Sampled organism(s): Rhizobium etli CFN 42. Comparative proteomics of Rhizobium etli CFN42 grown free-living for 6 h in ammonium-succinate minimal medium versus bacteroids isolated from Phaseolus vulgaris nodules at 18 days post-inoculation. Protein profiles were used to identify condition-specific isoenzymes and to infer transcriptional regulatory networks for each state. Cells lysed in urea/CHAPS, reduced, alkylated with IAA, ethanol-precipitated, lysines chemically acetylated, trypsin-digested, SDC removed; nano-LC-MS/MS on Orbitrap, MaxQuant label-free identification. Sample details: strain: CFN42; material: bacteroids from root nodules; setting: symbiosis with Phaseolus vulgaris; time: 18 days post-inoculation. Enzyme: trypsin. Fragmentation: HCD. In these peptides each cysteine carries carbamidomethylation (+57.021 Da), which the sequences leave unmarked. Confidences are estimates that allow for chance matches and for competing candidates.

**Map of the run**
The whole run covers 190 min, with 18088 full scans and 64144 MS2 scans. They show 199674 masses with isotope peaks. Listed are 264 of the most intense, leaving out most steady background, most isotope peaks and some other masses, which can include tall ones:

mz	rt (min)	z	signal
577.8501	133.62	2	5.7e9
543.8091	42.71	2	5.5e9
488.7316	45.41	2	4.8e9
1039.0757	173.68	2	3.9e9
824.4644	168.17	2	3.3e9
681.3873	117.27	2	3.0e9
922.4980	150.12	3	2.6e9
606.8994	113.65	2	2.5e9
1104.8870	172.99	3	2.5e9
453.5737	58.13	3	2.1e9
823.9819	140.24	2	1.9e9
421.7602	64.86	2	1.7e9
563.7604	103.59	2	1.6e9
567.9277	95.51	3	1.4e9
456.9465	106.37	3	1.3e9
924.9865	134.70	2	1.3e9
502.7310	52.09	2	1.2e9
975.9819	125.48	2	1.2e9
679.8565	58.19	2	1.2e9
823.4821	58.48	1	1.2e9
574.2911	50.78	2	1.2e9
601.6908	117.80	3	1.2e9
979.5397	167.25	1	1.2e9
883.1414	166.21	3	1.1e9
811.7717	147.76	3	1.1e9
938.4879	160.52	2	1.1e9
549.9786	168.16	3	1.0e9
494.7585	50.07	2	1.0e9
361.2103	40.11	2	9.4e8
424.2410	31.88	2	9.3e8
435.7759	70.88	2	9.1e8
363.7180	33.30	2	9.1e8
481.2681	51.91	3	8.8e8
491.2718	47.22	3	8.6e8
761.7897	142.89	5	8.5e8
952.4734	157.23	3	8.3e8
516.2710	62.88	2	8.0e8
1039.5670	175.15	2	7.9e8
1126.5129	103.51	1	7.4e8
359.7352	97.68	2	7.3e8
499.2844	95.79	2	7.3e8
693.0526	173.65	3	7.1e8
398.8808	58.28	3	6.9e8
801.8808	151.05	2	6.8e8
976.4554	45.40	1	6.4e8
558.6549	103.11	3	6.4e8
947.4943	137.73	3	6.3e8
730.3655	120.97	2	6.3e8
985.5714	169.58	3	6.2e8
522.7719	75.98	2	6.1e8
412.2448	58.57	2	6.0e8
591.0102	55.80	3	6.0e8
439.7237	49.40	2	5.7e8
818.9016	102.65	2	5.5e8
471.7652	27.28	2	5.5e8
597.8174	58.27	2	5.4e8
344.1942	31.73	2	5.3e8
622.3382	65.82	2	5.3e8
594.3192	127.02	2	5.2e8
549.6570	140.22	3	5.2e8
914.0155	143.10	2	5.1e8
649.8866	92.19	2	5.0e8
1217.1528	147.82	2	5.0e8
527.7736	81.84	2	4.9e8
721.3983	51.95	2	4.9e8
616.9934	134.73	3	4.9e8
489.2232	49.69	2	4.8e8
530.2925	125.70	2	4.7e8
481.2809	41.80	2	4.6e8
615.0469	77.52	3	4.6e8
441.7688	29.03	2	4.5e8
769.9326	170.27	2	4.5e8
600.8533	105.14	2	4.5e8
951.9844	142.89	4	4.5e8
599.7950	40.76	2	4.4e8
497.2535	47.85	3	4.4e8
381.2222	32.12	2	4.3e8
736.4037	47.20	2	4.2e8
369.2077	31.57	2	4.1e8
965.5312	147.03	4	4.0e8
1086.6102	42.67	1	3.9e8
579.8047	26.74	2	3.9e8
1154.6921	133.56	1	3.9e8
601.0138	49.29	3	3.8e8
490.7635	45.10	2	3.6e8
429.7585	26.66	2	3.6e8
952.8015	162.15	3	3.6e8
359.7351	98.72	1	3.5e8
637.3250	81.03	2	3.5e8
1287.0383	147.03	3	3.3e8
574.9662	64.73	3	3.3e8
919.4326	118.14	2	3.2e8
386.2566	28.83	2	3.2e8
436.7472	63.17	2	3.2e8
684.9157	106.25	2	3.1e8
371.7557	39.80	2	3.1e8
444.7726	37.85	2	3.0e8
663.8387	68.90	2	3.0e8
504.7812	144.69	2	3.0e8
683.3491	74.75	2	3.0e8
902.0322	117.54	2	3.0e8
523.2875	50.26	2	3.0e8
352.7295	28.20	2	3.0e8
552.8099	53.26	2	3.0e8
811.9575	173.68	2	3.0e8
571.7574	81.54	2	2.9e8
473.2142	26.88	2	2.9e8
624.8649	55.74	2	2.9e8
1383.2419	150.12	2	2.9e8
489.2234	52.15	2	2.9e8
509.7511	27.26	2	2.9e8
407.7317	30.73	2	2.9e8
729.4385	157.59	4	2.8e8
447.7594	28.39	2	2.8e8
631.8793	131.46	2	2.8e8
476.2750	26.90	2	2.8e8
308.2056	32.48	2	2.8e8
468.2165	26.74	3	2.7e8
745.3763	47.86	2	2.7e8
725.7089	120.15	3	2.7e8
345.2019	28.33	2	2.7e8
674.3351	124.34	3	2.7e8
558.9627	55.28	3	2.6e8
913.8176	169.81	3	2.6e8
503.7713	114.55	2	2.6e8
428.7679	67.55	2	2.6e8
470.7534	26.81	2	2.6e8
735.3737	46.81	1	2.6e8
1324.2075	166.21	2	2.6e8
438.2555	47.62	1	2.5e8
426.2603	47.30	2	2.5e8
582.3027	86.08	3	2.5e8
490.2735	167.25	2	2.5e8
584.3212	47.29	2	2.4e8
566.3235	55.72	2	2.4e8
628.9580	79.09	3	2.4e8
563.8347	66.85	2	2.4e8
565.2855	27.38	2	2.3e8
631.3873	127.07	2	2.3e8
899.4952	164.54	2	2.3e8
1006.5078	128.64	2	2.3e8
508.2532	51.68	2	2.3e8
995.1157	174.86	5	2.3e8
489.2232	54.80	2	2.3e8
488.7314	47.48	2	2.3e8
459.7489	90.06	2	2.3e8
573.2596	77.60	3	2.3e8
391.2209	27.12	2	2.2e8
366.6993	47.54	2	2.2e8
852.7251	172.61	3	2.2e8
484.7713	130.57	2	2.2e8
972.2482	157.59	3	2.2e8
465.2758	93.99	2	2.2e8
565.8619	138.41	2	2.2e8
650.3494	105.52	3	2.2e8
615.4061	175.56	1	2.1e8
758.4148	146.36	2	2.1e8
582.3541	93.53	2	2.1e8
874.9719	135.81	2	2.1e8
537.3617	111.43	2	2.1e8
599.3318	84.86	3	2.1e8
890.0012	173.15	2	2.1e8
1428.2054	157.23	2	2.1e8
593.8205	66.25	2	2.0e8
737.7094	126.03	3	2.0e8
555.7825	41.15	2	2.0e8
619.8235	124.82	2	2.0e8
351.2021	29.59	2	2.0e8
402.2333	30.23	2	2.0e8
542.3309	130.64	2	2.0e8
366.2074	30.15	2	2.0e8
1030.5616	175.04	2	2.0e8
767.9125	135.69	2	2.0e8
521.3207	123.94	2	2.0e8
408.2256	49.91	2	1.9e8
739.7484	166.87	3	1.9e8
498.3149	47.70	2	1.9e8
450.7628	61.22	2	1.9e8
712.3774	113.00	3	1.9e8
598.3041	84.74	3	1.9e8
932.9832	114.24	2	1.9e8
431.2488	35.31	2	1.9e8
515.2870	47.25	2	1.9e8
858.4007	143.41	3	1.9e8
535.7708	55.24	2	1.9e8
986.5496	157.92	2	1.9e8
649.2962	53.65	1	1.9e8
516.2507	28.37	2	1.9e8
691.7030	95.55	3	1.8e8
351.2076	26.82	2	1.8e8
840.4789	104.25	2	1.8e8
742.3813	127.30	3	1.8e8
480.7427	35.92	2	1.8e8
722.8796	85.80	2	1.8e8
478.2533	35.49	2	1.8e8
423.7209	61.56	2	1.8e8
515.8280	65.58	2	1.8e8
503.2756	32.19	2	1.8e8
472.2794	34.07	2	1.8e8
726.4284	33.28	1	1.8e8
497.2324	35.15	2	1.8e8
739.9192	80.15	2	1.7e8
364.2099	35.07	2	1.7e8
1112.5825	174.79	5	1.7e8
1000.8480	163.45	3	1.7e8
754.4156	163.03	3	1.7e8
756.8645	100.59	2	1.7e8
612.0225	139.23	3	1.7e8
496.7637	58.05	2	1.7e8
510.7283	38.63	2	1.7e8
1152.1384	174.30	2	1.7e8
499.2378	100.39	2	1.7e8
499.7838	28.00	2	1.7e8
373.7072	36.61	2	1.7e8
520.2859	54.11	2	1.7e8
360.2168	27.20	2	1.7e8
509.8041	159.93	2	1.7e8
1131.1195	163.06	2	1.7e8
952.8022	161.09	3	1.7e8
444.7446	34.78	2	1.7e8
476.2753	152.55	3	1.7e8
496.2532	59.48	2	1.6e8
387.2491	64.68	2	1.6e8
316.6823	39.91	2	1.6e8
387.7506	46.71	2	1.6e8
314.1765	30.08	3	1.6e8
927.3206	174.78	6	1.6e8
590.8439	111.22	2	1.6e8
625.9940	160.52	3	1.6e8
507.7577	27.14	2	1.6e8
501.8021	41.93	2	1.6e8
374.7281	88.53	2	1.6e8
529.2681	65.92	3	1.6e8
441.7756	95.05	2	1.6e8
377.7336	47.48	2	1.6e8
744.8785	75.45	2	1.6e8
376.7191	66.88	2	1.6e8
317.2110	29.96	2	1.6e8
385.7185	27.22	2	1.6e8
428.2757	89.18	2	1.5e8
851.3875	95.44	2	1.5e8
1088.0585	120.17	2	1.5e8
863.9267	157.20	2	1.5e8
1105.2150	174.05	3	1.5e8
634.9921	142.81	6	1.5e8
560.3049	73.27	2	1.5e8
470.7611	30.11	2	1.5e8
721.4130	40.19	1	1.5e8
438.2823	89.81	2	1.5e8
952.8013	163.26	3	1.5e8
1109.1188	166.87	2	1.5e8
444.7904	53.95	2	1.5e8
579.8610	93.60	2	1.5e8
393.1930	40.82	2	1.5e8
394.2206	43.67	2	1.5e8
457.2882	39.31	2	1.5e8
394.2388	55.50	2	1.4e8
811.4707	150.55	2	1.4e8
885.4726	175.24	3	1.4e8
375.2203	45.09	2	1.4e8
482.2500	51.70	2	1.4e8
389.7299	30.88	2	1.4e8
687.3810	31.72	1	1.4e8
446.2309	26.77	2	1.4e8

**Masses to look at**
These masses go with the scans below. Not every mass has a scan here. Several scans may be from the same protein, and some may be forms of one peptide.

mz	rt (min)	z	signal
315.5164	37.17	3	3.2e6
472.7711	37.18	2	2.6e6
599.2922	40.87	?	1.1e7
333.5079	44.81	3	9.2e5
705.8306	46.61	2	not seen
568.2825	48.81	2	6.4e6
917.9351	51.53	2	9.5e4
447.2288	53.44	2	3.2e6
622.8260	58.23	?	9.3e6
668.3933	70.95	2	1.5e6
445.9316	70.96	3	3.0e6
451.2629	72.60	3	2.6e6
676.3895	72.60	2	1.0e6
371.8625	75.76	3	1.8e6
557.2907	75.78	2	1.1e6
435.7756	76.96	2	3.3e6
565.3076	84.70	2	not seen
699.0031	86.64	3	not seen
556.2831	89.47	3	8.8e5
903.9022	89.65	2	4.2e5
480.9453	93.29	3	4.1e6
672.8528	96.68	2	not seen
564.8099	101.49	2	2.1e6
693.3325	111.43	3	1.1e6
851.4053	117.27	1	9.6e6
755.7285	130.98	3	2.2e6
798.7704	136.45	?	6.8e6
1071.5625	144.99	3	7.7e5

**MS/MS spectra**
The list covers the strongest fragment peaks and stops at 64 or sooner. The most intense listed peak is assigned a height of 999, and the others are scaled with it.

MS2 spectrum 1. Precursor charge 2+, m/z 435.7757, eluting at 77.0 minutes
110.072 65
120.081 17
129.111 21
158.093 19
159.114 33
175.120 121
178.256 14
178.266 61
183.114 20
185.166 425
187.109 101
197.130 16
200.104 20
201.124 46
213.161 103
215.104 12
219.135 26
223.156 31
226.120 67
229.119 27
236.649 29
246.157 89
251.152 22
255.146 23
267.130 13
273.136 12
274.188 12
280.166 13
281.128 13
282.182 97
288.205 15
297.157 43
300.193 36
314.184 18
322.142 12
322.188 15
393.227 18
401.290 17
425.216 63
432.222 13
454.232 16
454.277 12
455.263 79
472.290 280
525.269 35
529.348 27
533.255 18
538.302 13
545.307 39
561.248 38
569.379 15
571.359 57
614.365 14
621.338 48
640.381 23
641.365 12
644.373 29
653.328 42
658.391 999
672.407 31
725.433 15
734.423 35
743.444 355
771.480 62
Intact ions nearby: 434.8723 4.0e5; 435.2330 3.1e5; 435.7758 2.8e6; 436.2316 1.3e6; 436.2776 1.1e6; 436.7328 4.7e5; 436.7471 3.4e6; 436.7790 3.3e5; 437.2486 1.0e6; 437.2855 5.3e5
Annotation: 175.120 is y1 +R, 274.188 is y2 +V, 472.290 is y4 +PT, 236.649 is y4++, 571.359 is y5 +V, 658.391 is y6 +S, 771.480 is y7 +I, 213.161 is b2 +VI, 300.193 is b3 +S, 158.093 is y1-NH3, 454.277 is y4-H2O, 455.263 is y4-NH3, 640.381 is y6-H2O, 641.365 is y6-NH3, 282.182 is b3-H2O, 185.166 is a2, 159.114 is SV-CO internal, 183.114 is IS-H2O internal, 187.109 is SV internal, 197.130 is VP internal, 201.124 is IS internal
Candidate peptides:
#1 VISVPTVR | 99%
Protein: Pantothenate synthetase (panC, Q2JZU1)

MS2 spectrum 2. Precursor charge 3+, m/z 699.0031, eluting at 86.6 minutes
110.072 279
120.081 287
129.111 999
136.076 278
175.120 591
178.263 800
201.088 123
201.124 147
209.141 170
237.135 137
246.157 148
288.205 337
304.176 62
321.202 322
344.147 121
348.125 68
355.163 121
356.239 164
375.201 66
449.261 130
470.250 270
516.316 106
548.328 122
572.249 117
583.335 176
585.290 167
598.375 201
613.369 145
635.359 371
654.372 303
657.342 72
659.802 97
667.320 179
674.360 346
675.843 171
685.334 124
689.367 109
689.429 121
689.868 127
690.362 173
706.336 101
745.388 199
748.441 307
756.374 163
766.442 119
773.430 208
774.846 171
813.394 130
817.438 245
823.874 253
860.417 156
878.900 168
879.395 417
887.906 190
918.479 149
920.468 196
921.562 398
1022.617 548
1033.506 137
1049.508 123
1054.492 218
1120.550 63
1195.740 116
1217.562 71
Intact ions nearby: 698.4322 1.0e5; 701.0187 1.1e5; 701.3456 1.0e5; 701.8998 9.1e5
Annotation: 175.120 is y1 +R, 470.250 is y4 +SAH, 583.335 is y5 +I, 654.372 is y6 +A, 817.438 is y7 +Y, 918.479 is y8 +T, 1033.506 is y9 +D, 237.135 is b2 +HV, 572.249 is b5 +GDY, 685.334 is b6 +L, 756.374 is b7 +A, 813.394 is b8 +G, 667.320 is b6-H2O, 209.141 is a2, 657.342 is a6, 110.072 is imm(H), 136.076 is imm(Y)
Candidate peptides:
#1 HVGDYLAGM[+15.9949]TDTYAISAHR picked at isotope +1 | 90%
Protein: Deoxyguanosinetriphosphate triphosphohydrolase-like protein (RHE_CH01817, Q2K976) (or a close relative)

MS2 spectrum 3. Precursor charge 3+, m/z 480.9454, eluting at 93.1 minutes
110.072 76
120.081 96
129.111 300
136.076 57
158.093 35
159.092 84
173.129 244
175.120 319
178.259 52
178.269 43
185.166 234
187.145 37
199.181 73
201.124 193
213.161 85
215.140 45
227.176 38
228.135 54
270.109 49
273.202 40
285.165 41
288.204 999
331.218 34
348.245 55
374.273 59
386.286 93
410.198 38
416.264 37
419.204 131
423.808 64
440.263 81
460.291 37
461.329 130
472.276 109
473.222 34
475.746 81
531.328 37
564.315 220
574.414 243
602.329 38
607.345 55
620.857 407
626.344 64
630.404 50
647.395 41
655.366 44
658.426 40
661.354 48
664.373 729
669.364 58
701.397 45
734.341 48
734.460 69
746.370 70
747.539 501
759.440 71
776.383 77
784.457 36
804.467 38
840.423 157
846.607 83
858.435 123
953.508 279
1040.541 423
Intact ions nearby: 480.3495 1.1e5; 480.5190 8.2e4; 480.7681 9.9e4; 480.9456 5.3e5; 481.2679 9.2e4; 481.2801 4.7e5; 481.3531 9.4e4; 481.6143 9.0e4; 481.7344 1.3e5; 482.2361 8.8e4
Annotation: 175.120 is y1 +R, 288.204 is y2 +I, 858.435 is y8, 564.315 is y10++ +LR, 620.857 is y11++ +I, 664.373 is y12++ +S, 201.124 is b2 +LS, 158.093 is y1-NH3, 840.423 is y8-H2O, 655.366 is y12-H2O++, 173.129 is a2, 199.181 is IL-CO internal, 227.176 is IL internal
Candidate peptides:
#1 LSILRPESAADIR | 99%
Protein: Deoxyguanosinetriphosphate triphosphohydrolase-like protein (RHE_CH01817, Q2K976)

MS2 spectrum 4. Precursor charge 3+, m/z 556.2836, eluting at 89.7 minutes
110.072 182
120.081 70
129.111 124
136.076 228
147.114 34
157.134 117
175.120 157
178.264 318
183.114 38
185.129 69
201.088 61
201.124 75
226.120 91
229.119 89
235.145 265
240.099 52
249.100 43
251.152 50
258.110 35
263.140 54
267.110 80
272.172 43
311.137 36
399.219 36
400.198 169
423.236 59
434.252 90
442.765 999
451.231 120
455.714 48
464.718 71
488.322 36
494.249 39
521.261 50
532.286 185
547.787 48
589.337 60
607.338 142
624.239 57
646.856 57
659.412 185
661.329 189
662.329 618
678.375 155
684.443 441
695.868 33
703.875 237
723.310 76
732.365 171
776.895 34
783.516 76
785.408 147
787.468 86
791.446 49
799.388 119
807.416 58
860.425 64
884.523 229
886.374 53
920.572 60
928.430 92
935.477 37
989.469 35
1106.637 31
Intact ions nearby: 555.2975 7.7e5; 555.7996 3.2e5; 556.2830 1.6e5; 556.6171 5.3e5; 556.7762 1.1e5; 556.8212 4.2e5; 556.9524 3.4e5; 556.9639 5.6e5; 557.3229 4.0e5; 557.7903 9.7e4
Annotation: 175.120 is y1 +R, 532.286 is y5, 661.329 is y6 +E, 732.365 is y7 +A, 860.425 is y8 +Q, 989.469 is y9 +E, 251.152 is b2 +HL, 494.249 is b4 +GW, 607.338 is b5 +L, 678.375 is b6 +A, 807.416 is b7 +E, 935.477 is b8 +Q, 110.072 is imm(H)
Candidate peptides:
#1 HLGWLAEQAEGSNVR | 99%
Protein: Hypothetical conserved protein (RHE_PE00323, Q2K0W2)
Probably co-isolated: VYNDAGEHVPVTVLR, charge 3, m/z 556.96; its peaks: 263.140 is b2, 488.322 is y4, 684.443 is y6, 783.516 is y7, 886.374 is b8, 920.572 is y8, 1106.637 is y10

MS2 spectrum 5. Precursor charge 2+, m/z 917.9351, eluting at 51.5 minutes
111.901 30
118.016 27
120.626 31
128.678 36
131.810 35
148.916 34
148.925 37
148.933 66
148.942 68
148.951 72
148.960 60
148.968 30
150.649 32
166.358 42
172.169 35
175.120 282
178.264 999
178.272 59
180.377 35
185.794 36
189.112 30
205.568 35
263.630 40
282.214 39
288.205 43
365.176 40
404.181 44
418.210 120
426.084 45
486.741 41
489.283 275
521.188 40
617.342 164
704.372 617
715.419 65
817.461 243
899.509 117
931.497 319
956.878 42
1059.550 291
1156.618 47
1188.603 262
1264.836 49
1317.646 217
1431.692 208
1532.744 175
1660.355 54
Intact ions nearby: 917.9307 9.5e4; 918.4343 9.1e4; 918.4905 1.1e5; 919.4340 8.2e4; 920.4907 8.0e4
Annotation: 175.120 is y1 +R, 288.205 is y2 +I, 489.283 is y4 +SN, 617.342 is y5 +Q, 704.372 is y6 +S, 817.461 is y7 +L, 931.497 is y8 +N, 1059.550 is y9 +Q, 1188.603 is y10 +E, 1317.646 is y11 +E, 1431.692 is y12 +N, 1532.744 is y13 +T, 404.181 is b4
Candidate peptides:
#1 SSQTNEEQNLSQSNIR | 99%
Protein: Probable succinoglycan biosynthesis transport protein (RHE_CH00229, Q2KDN3)

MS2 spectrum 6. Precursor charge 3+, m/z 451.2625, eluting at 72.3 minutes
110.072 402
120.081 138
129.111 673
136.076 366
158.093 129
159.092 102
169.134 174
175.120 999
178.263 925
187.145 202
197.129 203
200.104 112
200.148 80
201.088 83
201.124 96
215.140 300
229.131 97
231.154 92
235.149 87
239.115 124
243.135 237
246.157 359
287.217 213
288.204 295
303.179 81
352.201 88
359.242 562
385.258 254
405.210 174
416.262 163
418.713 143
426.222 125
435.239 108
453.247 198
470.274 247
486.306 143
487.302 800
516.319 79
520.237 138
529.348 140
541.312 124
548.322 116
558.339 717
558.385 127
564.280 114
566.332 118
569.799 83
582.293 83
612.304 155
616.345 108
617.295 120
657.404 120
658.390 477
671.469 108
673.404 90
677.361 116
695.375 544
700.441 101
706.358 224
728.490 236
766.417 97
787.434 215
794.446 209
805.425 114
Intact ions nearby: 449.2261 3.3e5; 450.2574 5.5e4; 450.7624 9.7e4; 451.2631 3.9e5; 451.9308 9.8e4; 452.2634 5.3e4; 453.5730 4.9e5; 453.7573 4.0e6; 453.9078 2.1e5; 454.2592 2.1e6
Annotation: 175.120 is y1 +R, 246.157 is y2 +A, 359.242 is y3 +I, 487.302 is y4 +Q, 558.339 is y5 +A, 657.404 is y6 +V, 215.140 is b2 +LT, 352.201 is b3 +H, 453.247 is b4 +T, 566.332 is b5 +I, 695.375 is b6 +E, 794.446 is b7 +V, 158.093 is y1-NH3, 229.131 is y2-NH3, 470.274 is y4-NH3, 541.312 is y5-NH3, 197.129 is b2-H2O, 435.239 is b4-H2O, 548.322 is b5-H2O, 677.361 is b6-H2O, 187.145 is a2, 200.104 is AQ internal, 239.115 is TH internal, 243.135 is IE internal, 110.072 is imm(H)
Candidate peptides:
#1 LTHTIEVAQIAR | 99%
Protein: Deoxyguanosinetriphosphate triphosphohydrolase-like protein (RHE_CH01817, Q2K976) (or a close relative)

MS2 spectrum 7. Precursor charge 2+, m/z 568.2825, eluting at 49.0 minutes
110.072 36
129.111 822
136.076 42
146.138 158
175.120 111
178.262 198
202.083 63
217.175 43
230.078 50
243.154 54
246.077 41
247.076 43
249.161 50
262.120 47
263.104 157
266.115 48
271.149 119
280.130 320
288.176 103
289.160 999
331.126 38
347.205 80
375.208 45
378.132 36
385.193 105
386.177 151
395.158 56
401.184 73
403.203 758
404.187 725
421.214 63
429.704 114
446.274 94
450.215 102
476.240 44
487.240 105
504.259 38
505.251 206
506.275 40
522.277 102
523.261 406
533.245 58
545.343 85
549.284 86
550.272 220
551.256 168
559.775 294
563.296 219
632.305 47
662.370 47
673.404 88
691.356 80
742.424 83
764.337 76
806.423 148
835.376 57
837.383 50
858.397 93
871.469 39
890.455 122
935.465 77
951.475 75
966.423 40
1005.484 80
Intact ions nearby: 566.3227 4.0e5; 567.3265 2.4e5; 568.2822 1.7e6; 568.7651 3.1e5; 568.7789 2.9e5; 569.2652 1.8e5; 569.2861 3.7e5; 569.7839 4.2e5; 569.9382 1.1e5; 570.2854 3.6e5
Annotation: -
Candidate peptides: unknown

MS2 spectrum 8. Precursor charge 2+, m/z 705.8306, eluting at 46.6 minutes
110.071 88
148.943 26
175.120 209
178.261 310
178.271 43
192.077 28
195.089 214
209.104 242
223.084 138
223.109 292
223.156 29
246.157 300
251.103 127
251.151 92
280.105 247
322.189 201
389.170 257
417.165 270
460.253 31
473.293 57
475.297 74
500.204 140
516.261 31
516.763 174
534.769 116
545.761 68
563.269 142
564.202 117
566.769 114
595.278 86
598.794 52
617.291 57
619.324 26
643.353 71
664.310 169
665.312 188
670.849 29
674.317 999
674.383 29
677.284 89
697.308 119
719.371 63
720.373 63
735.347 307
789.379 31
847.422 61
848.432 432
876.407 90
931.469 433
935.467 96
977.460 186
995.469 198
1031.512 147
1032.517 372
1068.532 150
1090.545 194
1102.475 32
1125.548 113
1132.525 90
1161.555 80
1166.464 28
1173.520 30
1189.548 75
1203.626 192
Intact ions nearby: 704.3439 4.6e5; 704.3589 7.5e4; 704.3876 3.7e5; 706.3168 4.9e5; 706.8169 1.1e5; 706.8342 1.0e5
Annotation: 175.120 is y1 +R, 460.253 is y4 +EGV, 719.371 is y7 +TAS, 847.422 is y8 +Q, 1031.512 is y10 +PS, 516.261 is y10++, 251.103 is b2 +SY, 223.109 is a2
Candidate peptides:
#1 SYEPSQTASEGVR | 90%
Protein: Probable succinoglycan biosynthesis transport protein (RHE_CH00229, Q2KDN3)

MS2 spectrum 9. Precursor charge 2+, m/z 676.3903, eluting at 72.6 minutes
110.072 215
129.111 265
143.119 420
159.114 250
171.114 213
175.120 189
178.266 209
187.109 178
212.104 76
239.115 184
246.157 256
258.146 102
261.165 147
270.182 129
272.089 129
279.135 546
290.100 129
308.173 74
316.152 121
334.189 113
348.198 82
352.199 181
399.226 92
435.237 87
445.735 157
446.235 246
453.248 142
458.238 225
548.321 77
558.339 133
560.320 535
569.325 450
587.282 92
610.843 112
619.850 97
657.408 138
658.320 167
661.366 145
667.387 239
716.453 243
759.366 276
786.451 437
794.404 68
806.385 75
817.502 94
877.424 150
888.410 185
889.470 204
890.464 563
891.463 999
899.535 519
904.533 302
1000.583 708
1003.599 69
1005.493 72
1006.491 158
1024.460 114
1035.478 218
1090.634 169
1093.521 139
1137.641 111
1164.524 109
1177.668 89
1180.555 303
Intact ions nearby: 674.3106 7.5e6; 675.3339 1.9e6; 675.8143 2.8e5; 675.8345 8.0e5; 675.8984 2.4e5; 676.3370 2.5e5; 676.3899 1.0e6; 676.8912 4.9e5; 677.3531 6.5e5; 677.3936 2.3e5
The same neutral mass as scan 6, at another charge and at about the same time. Recurring here: that scan's b3, b4, y1, y2, y5 and y6.
Annotation: 175.120 is y1 +R, 246.157 is y2 +A, 558.339 is y5 +AQI, 657.408 is y6 +V, 786.451 is y7 +E, 899.535 is y8 +I, 1000.583 is y9 +T, 1137.641 is y10 +H, 569.325 is y10++, 619.850 is y11++ +T, 352.199 is b3 +LTH, 453.248 is b4 +T, 1177.668 is b11, 560.320 is y10-H2O++, 610.843 is y11-H2O++, 334.189 is b3-H2O, 435.237 is b4-H2O, 548.321 is b5-H2O, 667.387 is parent-H2O++, 110.072 is imm(H)
Candidate peptides:
#1 LTHTIEVAQIAR | 99%
Protein: Deoxyguanosinetriphosphate triphosphohydrolase-like protein (RHE_CH01817, Q2K976) (or a close relative)
Probably co-isolated: SVEFETAEPDAR, charge 2, m/z 675.81; its peaks: 187.109 is b2, 316.152 is b3, 458.238 is y4, 587.282 is y5, 658.320 is y6, 759.366 is y7, 888.410 is y8, 1035.478 is y9, 1164.524 is y10

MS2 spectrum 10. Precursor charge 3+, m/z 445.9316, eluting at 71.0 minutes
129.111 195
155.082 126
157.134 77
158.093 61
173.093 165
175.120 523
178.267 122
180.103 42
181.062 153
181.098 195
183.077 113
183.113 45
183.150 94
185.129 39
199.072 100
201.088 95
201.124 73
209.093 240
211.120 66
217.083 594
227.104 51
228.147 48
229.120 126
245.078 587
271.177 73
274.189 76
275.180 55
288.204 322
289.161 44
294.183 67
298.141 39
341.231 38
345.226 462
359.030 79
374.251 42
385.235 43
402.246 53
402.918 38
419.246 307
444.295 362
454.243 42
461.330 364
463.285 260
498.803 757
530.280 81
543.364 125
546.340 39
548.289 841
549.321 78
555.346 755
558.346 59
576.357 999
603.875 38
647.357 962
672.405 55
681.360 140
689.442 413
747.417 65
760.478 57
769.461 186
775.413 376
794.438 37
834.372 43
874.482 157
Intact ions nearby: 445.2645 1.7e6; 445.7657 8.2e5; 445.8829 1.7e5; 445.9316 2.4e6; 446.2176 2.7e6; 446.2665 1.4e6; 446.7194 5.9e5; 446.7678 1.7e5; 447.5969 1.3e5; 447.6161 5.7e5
Annotation: 175.120 is y1 +R, 274.189 is y2 +V, 345.226 is y3 +A, 444.295 is y4 +V, 543.364 is y5 +V, 672.405 is y6 +E, 769.461 is y7 +P, 385.235 is y7++, 463.285 is y8++ +R, 498.803 is y9++ +A, 555.346 is y10++ +L, 603.875 is y11++ +P, 402.918 is y11+++, 227.104 is b2 +EP, 158.093 is y1-NH3, 546.340 is y10-H2O++, 209.093 is b2-H2O, 549.321 is b5-H2O, 647.357 is b6-NH3, 775.413 is b7-H2O, 874.482 is b8-H2O, 157.134 is LA-CO internal, 185.129 is LA internal, 201.124 is EV-CO internal, 228.147 is AR internal, 229.120 is EV internal, 341.231 is LAR internal, 454.243 is ARPE internal
Candidate peptides:
#1 EPLARPEVVAVR | 99%
Protein: Pantothenate synthetase (panC, Q2JZU1)

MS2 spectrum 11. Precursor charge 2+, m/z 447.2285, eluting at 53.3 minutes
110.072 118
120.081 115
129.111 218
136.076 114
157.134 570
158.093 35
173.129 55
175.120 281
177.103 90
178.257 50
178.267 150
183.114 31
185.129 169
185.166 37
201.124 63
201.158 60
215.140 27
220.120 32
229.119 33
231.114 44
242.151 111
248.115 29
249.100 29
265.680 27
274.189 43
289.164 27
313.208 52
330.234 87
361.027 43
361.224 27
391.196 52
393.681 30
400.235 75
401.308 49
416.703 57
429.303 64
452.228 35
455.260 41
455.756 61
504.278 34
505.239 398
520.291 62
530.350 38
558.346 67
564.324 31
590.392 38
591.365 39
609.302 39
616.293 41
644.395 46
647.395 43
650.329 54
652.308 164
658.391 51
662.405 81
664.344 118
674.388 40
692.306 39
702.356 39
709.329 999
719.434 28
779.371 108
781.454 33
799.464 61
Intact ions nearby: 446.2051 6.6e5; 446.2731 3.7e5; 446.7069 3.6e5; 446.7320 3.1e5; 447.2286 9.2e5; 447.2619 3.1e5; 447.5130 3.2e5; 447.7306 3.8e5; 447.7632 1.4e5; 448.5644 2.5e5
Annotation: 175.120 is y1 +R, 391.196 is y3 +SE, 505.239 is y5 +GG, 652.308 is y6 +F, 709.329 is y7 +G, 185.129 is b2 +AL, 242.151 is b3 +G, 158.093 is y1-NH3, 692.306 is y7-NH3, 157.134 is a2, 120.081 is imm(F)
Candidate peptides:
#1 ALGFGGSER | 99%
Protein: Deoxyguanosinetriphosphate triphosphohydrolase-like protein (RHE_CH01817, Q2K976) (or a close relative)

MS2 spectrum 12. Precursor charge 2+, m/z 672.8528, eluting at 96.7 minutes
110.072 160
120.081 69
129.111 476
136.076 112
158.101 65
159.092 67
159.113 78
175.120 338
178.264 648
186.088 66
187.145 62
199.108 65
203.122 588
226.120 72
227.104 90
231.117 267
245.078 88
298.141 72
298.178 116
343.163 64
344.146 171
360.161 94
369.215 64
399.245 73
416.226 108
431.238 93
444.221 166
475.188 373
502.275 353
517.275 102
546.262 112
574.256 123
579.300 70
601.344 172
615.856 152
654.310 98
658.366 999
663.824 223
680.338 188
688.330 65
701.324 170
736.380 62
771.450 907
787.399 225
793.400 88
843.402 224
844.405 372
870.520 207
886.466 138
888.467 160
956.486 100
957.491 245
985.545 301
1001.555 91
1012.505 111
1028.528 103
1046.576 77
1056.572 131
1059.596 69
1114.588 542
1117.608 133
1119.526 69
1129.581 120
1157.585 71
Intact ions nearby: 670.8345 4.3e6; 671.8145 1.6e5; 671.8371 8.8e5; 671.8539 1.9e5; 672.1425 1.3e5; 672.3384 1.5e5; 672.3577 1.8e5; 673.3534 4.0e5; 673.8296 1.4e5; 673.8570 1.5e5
Annotation: 175.120 is y1 +R, 431.238 is y3 +QQ, 502.275 is y4 +A, 601.344 is y5 +V, 658.366 is y6 +G, 771.450 is y7 +I, 870.520 is y8 +V, 985.545 is y9 +D, 1114.588 is y10 +E, 231.117 is b2 +MV, 360.161 is b3 +E, 475.188 is b4 +D, 574.256 is b5 +V, 203.122 is a2, 546.262 is a5, 245.078 is ED internal, 344.146 is VED internal
Candidate peptides:
#1 MVEDVIGVAQQR | 99%
Protein: Deoxyguanosinetriphosphate triphosphohydrolase-like protein (RHE_CH01817, Q2K976) (or a close relative)

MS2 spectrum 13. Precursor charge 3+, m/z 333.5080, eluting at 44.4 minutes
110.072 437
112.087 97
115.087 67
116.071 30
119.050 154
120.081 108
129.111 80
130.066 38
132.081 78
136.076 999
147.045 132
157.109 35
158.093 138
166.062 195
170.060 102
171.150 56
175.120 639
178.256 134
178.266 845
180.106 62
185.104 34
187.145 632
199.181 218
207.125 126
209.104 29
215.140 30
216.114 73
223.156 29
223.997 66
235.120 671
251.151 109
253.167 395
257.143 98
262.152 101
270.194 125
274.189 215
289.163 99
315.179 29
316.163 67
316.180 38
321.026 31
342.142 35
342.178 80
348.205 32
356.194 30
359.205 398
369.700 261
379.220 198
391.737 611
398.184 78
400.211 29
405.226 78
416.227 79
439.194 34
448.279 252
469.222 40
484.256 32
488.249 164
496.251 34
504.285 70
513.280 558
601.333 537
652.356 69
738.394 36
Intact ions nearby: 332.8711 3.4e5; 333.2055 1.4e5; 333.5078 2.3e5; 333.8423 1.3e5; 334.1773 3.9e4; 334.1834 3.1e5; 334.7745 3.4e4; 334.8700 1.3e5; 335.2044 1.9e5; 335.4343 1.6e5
Annotation: 175.120 is y1 +R, 262.152 is y2 +S, 359.205 is y3 +P, 180.106 is y3++, 488.249 is y4 +E, 601.333 is y5 +L, 738.394 is y6 +H, 369.700 is y6++, 398.184 is b3 +YPH, 157.109 is y1-H2O, 158.093 is y1-NH3, 342.178 is y3-NH3, 348.205 is PHL internal, 110.072 is imm(H), 112.087 is imm(R-NH3), 136.076 is imm(Y)
Candidate peptides:
#1 YPHLEPSR | 99%
Protein: Deoxyguanosinetriphosphate triphosphohydrolase-like protein (RHE_CH01817, Q2K976) (or a close relative)

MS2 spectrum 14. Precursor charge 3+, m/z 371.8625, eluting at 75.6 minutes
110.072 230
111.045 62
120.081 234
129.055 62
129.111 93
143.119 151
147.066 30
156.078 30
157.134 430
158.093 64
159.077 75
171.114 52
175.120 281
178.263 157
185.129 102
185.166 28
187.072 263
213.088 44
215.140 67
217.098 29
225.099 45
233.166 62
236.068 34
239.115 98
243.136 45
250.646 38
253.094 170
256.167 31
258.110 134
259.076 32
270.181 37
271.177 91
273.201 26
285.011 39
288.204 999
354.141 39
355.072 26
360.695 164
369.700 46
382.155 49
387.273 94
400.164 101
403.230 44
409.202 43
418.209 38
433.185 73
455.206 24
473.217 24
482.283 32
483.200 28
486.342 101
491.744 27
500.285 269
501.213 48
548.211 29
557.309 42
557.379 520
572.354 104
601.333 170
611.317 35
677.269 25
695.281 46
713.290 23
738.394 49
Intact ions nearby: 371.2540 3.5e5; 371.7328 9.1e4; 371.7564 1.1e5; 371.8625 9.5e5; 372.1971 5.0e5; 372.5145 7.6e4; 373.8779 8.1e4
Annotation: 175.120 is y1 +R, 288.204 is y2 +L, 403.230 is y3 +D, 500.285 is y4 +P, 250.646 is y4++, 601.333 is y5 +T, 738.394 is y6 +H, 369.700 is y6++, 158.093 is y1-NH3, 271.177 is y2-NH3, 360.695 is y6-H2O++, 418.209 is y7-H2O++, 491.744 is y8-H2O++, 233.166 is a2, 213.088 is PD internal, 225.099 is DH-CO internal, 239.115 is HT internal, 253.094 is DH internal, 354.141 is DHT internal, 400.164 is FDH internal, 501.213 is FDHT internal, 110.072 is imm(H), 120.081 is imm(F)
Candidate peptides:
#1 LFDHTPDLR | 99%
Protein: Deoxyguanosinetriphosphate triphosphohydrolase-like protein (RHE_CH01817, Q2K976) (or a close relative)
Probably co-isolated: AIAVVLR, charge 2, m/z 371.25; its peaks: 185.129 is b2, 256.167 is b3, 387.273 is y3, 486.342 is y4, 557.379 is y5

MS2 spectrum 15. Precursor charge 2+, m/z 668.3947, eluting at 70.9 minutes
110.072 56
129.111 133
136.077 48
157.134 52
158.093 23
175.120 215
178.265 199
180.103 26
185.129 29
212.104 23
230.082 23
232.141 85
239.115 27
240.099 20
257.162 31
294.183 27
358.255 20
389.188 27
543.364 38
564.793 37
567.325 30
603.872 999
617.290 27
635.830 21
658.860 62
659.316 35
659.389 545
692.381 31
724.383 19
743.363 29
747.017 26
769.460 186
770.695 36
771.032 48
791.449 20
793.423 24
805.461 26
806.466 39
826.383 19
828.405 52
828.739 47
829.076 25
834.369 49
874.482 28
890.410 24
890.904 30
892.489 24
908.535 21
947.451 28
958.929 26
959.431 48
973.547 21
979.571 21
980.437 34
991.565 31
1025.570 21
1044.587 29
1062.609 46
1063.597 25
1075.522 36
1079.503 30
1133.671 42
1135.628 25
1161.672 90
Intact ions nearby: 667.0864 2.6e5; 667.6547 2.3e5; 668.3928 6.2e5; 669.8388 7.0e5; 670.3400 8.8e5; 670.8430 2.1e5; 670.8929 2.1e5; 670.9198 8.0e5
Same neutral mass as scan 10, in a different charge state and at about the same time. Shared peaks include that scan's y1, y5, y7 and y11++.
Annotation: 175.120 is y1 +R, 543.364 is y5, 769.460 is y7 +PE, 603.872 is y11++, 567.325 is b5, 793.423 is b7 +PE, 892.489 is b8 +V, 991.565 is b9 +V, 1062.609 is b10 +A, 1161.672 is b11 +V, 158.093 is y1-NH3, 257.162 is y2-NH3, 908.535 is y8-NH3, 979.571 is y9-NH3, 874.482 is b8-H2O, 973.547 is b9-H2O, 1044.587 is b10-H2O, 1133.671 is a11, 659.389 is parent-H2O++, 157.134 is LA-CO internal, 185.129 is LA internal
Candidate peptides:
#1 EPLARPEVVAVR | 99%
Protein: Pantothenate synthetase (panC, Q2JZU1)

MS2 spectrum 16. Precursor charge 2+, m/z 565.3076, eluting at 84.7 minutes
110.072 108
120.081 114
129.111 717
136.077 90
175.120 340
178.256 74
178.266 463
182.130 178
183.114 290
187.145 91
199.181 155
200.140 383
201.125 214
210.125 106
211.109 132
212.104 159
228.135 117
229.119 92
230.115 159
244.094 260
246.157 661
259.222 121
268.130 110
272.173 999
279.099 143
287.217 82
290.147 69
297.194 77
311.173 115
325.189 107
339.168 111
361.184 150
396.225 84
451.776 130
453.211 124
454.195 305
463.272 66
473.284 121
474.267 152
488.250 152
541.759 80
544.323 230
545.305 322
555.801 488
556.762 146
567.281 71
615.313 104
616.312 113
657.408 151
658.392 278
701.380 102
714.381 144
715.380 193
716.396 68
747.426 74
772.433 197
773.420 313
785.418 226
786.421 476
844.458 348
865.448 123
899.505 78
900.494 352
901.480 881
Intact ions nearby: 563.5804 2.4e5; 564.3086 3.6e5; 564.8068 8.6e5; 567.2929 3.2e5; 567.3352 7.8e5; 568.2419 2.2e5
Annotation: 175.120 is y1 +R, 545.305 is y4 +ELQ, 658.392 is y5 +L, 772.433 is y6 +N, 901.480 is y7 +E, 228.135 is b2 +QV, 210.125 is b2-H2O, 211.109 is b2-NH3, 339.168 is b3-H2O, 453.211 is b4-H2O, 454.195 is b4-NH3, 567.281 is b5-NH3, 200.140 is a2, 555.801 is parent-H2O++
Candidate peptides:
#1 QVENLELQR picked at isotope +1 | 55%
#2 QVELNELQR picked at isotope +1 | 20%

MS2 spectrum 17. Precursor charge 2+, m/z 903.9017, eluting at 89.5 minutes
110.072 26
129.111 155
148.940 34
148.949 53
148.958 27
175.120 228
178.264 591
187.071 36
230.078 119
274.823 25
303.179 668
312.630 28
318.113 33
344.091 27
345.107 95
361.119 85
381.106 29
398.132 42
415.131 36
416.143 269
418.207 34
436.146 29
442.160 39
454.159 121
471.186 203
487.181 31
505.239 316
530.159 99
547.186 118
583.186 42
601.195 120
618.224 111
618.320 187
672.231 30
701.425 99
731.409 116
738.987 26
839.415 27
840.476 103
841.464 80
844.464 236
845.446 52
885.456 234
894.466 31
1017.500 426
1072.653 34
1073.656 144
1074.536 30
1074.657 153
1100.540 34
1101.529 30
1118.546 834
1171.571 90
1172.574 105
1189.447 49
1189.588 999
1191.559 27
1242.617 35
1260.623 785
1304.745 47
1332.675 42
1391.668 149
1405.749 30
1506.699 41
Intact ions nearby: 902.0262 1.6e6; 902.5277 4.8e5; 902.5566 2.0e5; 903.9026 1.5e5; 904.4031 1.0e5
Annotation: 175.120 is y1 +R, 303.179 is y2 +Q, 418.207 is y3 +D, 505.239 is y4 +S, 618.320 is y5 +I, 731.409 is y6 +L, 845.446 is y7 +N, 1017.500 is y9 +DG, 1118.546 is y10 +T, 1189.588 is y11 +A, 1260.623 is y12 +A, 1391.668 is y13 +M, 1506.699 is y14 +D, 187.071 is b2 +AD, 416.143 is b4 +ND, 547.186 is b5 +M, 618.224 is b6 +A, 885.456 is y8-NH3, 1100.540 is y10-H2O, 1101.529 is y10-NH3, 1171.571 is y11-H2O, 1242.617 is y12-H2O, 398.132 is b4-H2O, 530.159 is b5-NH3, 601.195 is b6-NH3, 672.231 is b7-NH3, 230.078 is DN internal, 318.113 is DMA internal, 345.107 is DND internal, 361.119 is NDM internal, 1172.574 is y11-H2O isotope
Candidate peptides:
#1 ADNDMAATDGNLISDQR | 99%
Protein: Probable succinoglycan biosynthesis transport protein (RHE_CH00229, Q2KDN3)

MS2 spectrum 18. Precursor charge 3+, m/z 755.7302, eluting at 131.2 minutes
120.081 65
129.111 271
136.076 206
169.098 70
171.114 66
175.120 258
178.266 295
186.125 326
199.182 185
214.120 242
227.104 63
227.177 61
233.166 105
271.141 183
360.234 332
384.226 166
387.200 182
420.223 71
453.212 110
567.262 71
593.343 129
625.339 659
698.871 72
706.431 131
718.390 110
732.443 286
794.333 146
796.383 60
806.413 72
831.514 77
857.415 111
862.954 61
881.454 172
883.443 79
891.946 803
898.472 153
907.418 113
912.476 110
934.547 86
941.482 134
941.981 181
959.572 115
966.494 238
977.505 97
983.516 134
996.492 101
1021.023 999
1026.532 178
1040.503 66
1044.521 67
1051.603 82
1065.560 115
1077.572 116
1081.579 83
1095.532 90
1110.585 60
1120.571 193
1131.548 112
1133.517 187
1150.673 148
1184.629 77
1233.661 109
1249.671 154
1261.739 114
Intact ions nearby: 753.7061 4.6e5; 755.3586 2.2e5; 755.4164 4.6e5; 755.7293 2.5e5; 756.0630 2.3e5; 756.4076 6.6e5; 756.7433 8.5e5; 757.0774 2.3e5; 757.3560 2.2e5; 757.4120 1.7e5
Annotation: 175.120 is y1 +R, 718.390 is y6, 912.476 is y8 +GH, 983.516 is y9 +A, 1120.571 is y10 +H, 1233.661 is y11 +L, 698.871 is y12++ +Y, 891.946 is y16++, 941.482 is y17++ +V, 1026.532 is y19++ +GL, 214.120 is b2 +NV, 271.141 is b3 +G, 384.226 is b4 +L, 966.494 is y9-NH3, 186.125 is a2, 136.076 is imm(Y), 941.981 is y17++ isotope
Candidate peptides:
#1 NVGLVPTMGYLHAGHMELVAR | 99%
Protein: Pantothenate synthetase (panC, Q2JZU1)

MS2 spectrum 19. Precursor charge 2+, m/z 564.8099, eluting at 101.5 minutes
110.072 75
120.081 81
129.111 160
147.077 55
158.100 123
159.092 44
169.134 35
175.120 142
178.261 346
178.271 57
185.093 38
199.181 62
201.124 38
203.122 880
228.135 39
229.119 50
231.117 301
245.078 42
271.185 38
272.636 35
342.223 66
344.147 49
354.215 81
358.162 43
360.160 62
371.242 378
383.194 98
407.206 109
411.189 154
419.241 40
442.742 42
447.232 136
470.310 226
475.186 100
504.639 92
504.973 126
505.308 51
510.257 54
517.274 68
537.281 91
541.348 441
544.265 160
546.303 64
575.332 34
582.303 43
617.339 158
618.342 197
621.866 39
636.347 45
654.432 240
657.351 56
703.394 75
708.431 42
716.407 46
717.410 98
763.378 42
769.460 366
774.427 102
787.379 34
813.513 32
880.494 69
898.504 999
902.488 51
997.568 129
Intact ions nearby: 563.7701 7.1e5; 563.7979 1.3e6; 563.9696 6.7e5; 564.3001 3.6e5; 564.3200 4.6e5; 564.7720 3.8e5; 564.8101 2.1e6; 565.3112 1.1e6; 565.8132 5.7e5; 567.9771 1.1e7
Annotation: 175.120 is y1 +R, 371.242 is y3 +PV, 470.310 is y4 +V, 541.348 is y5 +A, 654.432 is y6 +L, 769.460 is y7 +D, 898.504 is y8 +E, 997.568 is y9 +V, 231.117 is b2 +MV, 360.160 is b3 +E, 475.186 is b4 +D, 354.215 is y3-NH3, 880.494 is y8-H2O, 203.122 is a2, 201.124 is VE-CO internal, 229.119 is VE internal, 245.078 is ED internal, 344.147 is VED internal, 358.162 is EDL internal
Candidate peptides:
#1 MVEDLAVPVR | 99%
Protein: Pantothenate synthetase (panC, Q2JZU1)

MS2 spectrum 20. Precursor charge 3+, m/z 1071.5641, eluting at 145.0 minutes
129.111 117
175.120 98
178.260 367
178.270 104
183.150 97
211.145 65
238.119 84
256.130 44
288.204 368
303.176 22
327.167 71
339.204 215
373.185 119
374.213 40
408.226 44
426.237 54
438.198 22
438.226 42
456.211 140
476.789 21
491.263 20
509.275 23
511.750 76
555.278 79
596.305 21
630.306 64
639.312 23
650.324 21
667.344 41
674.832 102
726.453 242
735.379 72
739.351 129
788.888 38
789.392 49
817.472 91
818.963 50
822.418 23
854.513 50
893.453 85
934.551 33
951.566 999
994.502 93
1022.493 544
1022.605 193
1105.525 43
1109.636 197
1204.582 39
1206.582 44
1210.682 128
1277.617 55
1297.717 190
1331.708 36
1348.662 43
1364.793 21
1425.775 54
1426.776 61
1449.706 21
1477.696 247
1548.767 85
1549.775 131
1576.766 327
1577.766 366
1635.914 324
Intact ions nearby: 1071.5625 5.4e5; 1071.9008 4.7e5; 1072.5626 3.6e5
Annotation: 175.120 is y1 +R, 288.204 is y2 +L, 726.453 is y6, 854.513 is y8 +GA, 951.566 is y9 +P, 1022.605 is y10 +A, 1109.636 is y11 +S, 1210.682 is y12 +T, 1297.717 is y13 +S, 1425.775 is y14 +Q, 1635.914 is y16 +PL, 373.185 is b3 +RSE, 735.379 is b7, 822.418 is b8 +S, 893.453 is b9 +A, 1022.493 is b10 +E, 511.750 is b10++, 1206.582 is b12 +PS, 1277.617 is b13 +A, 639.312 is b13++, 1348.662 is b14 +A, 674.832 is b14++, 1477.696 is b15 +E, 739.351 is b15++, 1576.766 is b16 +V, 788.888 is b16++, 438.226 is b9-H2O++, 630.306 is b13-H2O++, 994.502 is a10, 1449.706 is a15, 1548.767 is a16, 183.150 is PL-CO internal, 211.145 is PL internal, 238.119 is PAS-H2O internal, 256.130 is PAS internal, 327.167 is PASA internal, 339.204 is PLQ internal, 426.237 is PLQS internal, 456.211 is PASAE internal, 555.278 is PSAAEV internal, 789.392 is b16++ isotope, 1426.776 is y14 isotope, 1549.775 is a16 isotope, 1577.766 is b16 isotope
Candidate peptides:
#1 RSEPPPASAEPSAAEVPLQSTSAPGAPLLDLR picked at isotope +1 | 99%
Protein: Probable succinoglycan biosynthesis transport protein (RHE_CH00229, Q2KDN3)

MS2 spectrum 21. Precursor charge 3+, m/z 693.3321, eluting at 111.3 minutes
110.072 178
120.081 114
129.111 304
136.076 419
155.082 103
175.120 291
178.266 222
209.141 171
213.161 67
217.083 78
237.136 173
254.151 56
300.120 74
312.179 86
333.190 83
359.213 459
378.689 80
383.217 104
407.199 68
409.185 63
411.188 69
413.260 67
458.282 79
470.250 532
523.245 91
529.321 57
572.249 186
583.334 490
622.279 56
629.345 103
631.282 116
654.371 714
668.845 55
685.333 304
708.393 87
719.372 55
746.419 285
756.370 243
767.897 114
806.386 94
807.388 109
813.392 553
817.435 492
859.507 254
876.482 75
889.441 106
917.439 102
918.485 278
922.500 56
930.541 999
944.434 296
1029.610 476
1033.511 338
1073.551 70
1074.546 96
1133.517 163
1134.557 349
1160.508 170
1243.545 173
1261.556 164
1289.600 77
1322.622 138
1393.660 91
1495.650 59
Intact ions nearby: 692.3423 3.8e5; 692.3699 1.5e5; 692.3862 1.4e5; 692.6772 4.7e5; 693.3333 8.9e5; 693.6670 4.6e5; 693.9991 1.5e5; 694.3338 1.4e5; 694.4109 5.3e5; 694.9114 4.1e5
Annotation: 175.120 is y1 +R, 312.179 is y2 +H, 383.217 is y3 +A, 470.250 is y4 +S, 583.334 is y5 +I, 654.371 is y6 +A, 817.435 is y7 +Y, 918.485 is y8 +T, 1033.511 is y9 +D, 1134.557 is y10 +T, 1322.622 is y12 +GM, 1393.660 is y13 +A, 237.136 is b2 +HV, 409.185 is b4 +GD, 572.249 is b5 +Y, 685.333 is b6 +L, 756.370 is b7 +A, 378.689 is b7++, 813.392 is b8 +G, 407.199 is b8++, 944.434 is b9 +M, 523.245 is b10++ +T, 1160.508 is b11 +D, 1261.556 is b12 +T, 631.282 is b12++, 1495.650 is b14 +YA, 1243.545 is b12-H2O, 622.279 is b12-H2O++, 209.141 is a2, 217.083 is TD internal, 110.072 is imm(H), 136.076 is imm(Y)
Candidate peptides:
#1 HVGDYLAGMTDTYAISAHR | 99%
Protein: Deoxyguanosinetriphosphate triphosphohydrolase-like protein (RHE_CH01817, Q2K976) (or a close relative)

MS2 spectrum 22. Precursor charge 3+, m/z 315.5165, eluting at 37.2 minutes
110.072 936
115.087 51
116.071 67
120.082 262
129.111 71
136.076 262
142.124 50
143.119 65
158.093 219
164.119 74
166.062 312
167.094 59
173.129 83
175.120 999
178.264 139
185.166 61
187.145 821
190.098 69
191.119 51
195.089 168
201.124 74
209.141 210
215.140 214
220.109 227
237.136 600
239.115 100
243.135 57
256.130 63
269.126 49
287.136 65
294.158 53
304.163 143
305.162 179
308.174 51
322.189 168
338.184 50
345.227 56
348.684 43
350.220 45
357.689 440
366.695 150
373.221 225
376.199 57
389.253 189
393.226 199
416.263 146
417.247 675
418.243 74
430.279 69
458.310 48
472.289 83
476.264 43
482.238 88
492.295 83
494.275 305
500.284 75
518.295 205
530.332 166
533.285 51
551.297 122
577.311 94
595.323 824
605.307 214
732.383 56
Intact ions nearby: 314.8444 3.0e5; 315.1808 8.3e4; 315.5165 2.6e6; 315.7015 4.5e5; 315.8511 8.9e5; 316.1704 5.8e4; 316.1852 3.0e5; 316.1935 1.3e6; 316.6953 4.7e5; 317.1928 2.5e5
Annotation: 175.120 is y1 +R, 322.189 is y2 +F, 393.226 is y3 +A, 494.275 is y4 +T, 595.323 is y5 +T, 732.383 is y6 +H, 366.695 is y6++, 350.220 is b3 +IVH, 158.093 is y1-NH3, 305.162 is y2-NH3, 376.199 is y3-NH3, 476.264 is y4-H2O, 577.311 is y5-H2O, 357.689 is y6-H2O++, 185.166 is a2, 209.141 is VH-CO internal, 237.136 is VH internal, 239.115 is HT internal, 338.184 is VHT internal, 110.072 is imm(H), 120.082 is imm(F)
Candidate peptides:
#1 IVHTTAFR | 99%
Protein: Deoxyguanosinetriphosphate triphosphohydrolase-like protein (RHE_CH01817, Q2K976) (or a close relative)

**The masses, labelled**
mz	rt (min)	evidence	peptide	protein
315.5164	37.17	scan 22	IVHTTAFR	RHE_CH01817 (or a close relative)
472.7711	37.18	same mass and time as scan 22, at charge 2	IVHTTAFR	RHE_CH01817 (or a close relative)
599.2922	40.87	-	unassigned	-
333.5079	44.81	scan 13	YPHLEPSR	RHE_CH01817 (or a close relative)
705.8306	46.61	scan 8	SYEPSQTASEGVR	Probable succinoglycan biosynthesis transport protein (Q2KDN3)
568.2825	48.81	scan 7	unassigned	-
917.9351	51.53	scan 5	SSQTNEEQNLSQSNIR	Probable succinoglycan biosynthesis transport protein (Q2KDN3)
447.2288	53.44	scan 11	ALGFGGSER	RHE_CH01817 (or a close relative)
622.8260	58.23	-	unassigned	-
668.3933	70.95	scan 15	EPLARPEVVAVR	panC
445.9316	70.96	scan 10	EPLARPEVVAVR	panC
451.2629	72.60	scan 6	LTHTIEVAQIAR	RHE_CH01817 (or a close relative)
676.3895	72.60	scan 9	LTHTIEVAQIAR	RHE_CH01817 (or a close relative)
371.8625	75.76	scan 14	LFDHTPDLR	RHE_CH01817 (or a close relative)
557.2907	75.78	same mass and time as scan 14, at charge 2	LFDHTPDLR	RHE_CH01817 (or a close relative)
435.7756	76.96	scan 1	VISVPTVR	panC
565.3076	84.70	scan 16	QVENLELQR picked at isotope +1 (uncertain)	-
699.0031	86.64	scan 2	HVGDYLAGM[+15.9949]TDTYAISAHR picked at isotope +1	RHE_CH01817 (or a close relative)
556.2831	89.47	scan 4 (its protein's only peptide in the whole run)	HLGWLAEQAEGSNVR	Hypothetical conserved protein (Q2K0W2) (rests on one peptide)
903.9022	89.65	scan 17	ADNDMAATDGNLISDQR	Probable succinoglycan biosynthesis transport protein (Q2KDN3)
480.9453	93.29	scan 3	LSILRPESAADIR	RHE_CH01817
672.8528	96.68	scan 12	MVEDVIGVAQQR	RHE_CH01817 (or a close relative)
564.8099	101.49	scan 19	MVEDLAVPVR	panC
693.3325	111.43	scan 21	HVGDYLAGMTDTYAISAHR	RHE_CH01817 (or a close relative)
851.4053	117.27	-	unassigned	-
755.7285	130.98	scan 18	NVGLVPTMGYLHAGHMELVAR	panC
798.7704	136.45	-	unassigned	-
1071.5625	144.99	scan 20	RSEPPPASAEPSAAEVPLQSTSAPGAPLLDLR picked at isotope +1	Probable succinoglycan biosynthesis transport protein (Q2KDN3)

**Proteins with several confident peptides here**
- Scans 1, 10, 15, 18 and 19: 4 peptides of Pantothenate synthetase (panC, Q2JZU1). These scans cover residues 23-43, 160-177 and 234-245 of its 297 residues.
- Scans 2, 3, 6, 9, 11, 12, 13, 14, 21 and 22: 8 peptides of Deoxyguanosinetriphosphate triphosphohydrolase-like protein (RHE_CH01817, Q2K976). These scans cover residues 7-15, 48-55, 76-87, 254-261, 274-298, 377-395 and 397-405 of its 405 residues. 7 of the peptides could also come from a close relative.
- Scans 5, 8, 17 and 20: 4 peptides of Probable succinoglycan biosynthesis transport protein (RHE_CH00229, Q2KDN3). These scans cover residues 17-29, 64-95, 286-302 and 458-473 of its 535 residues.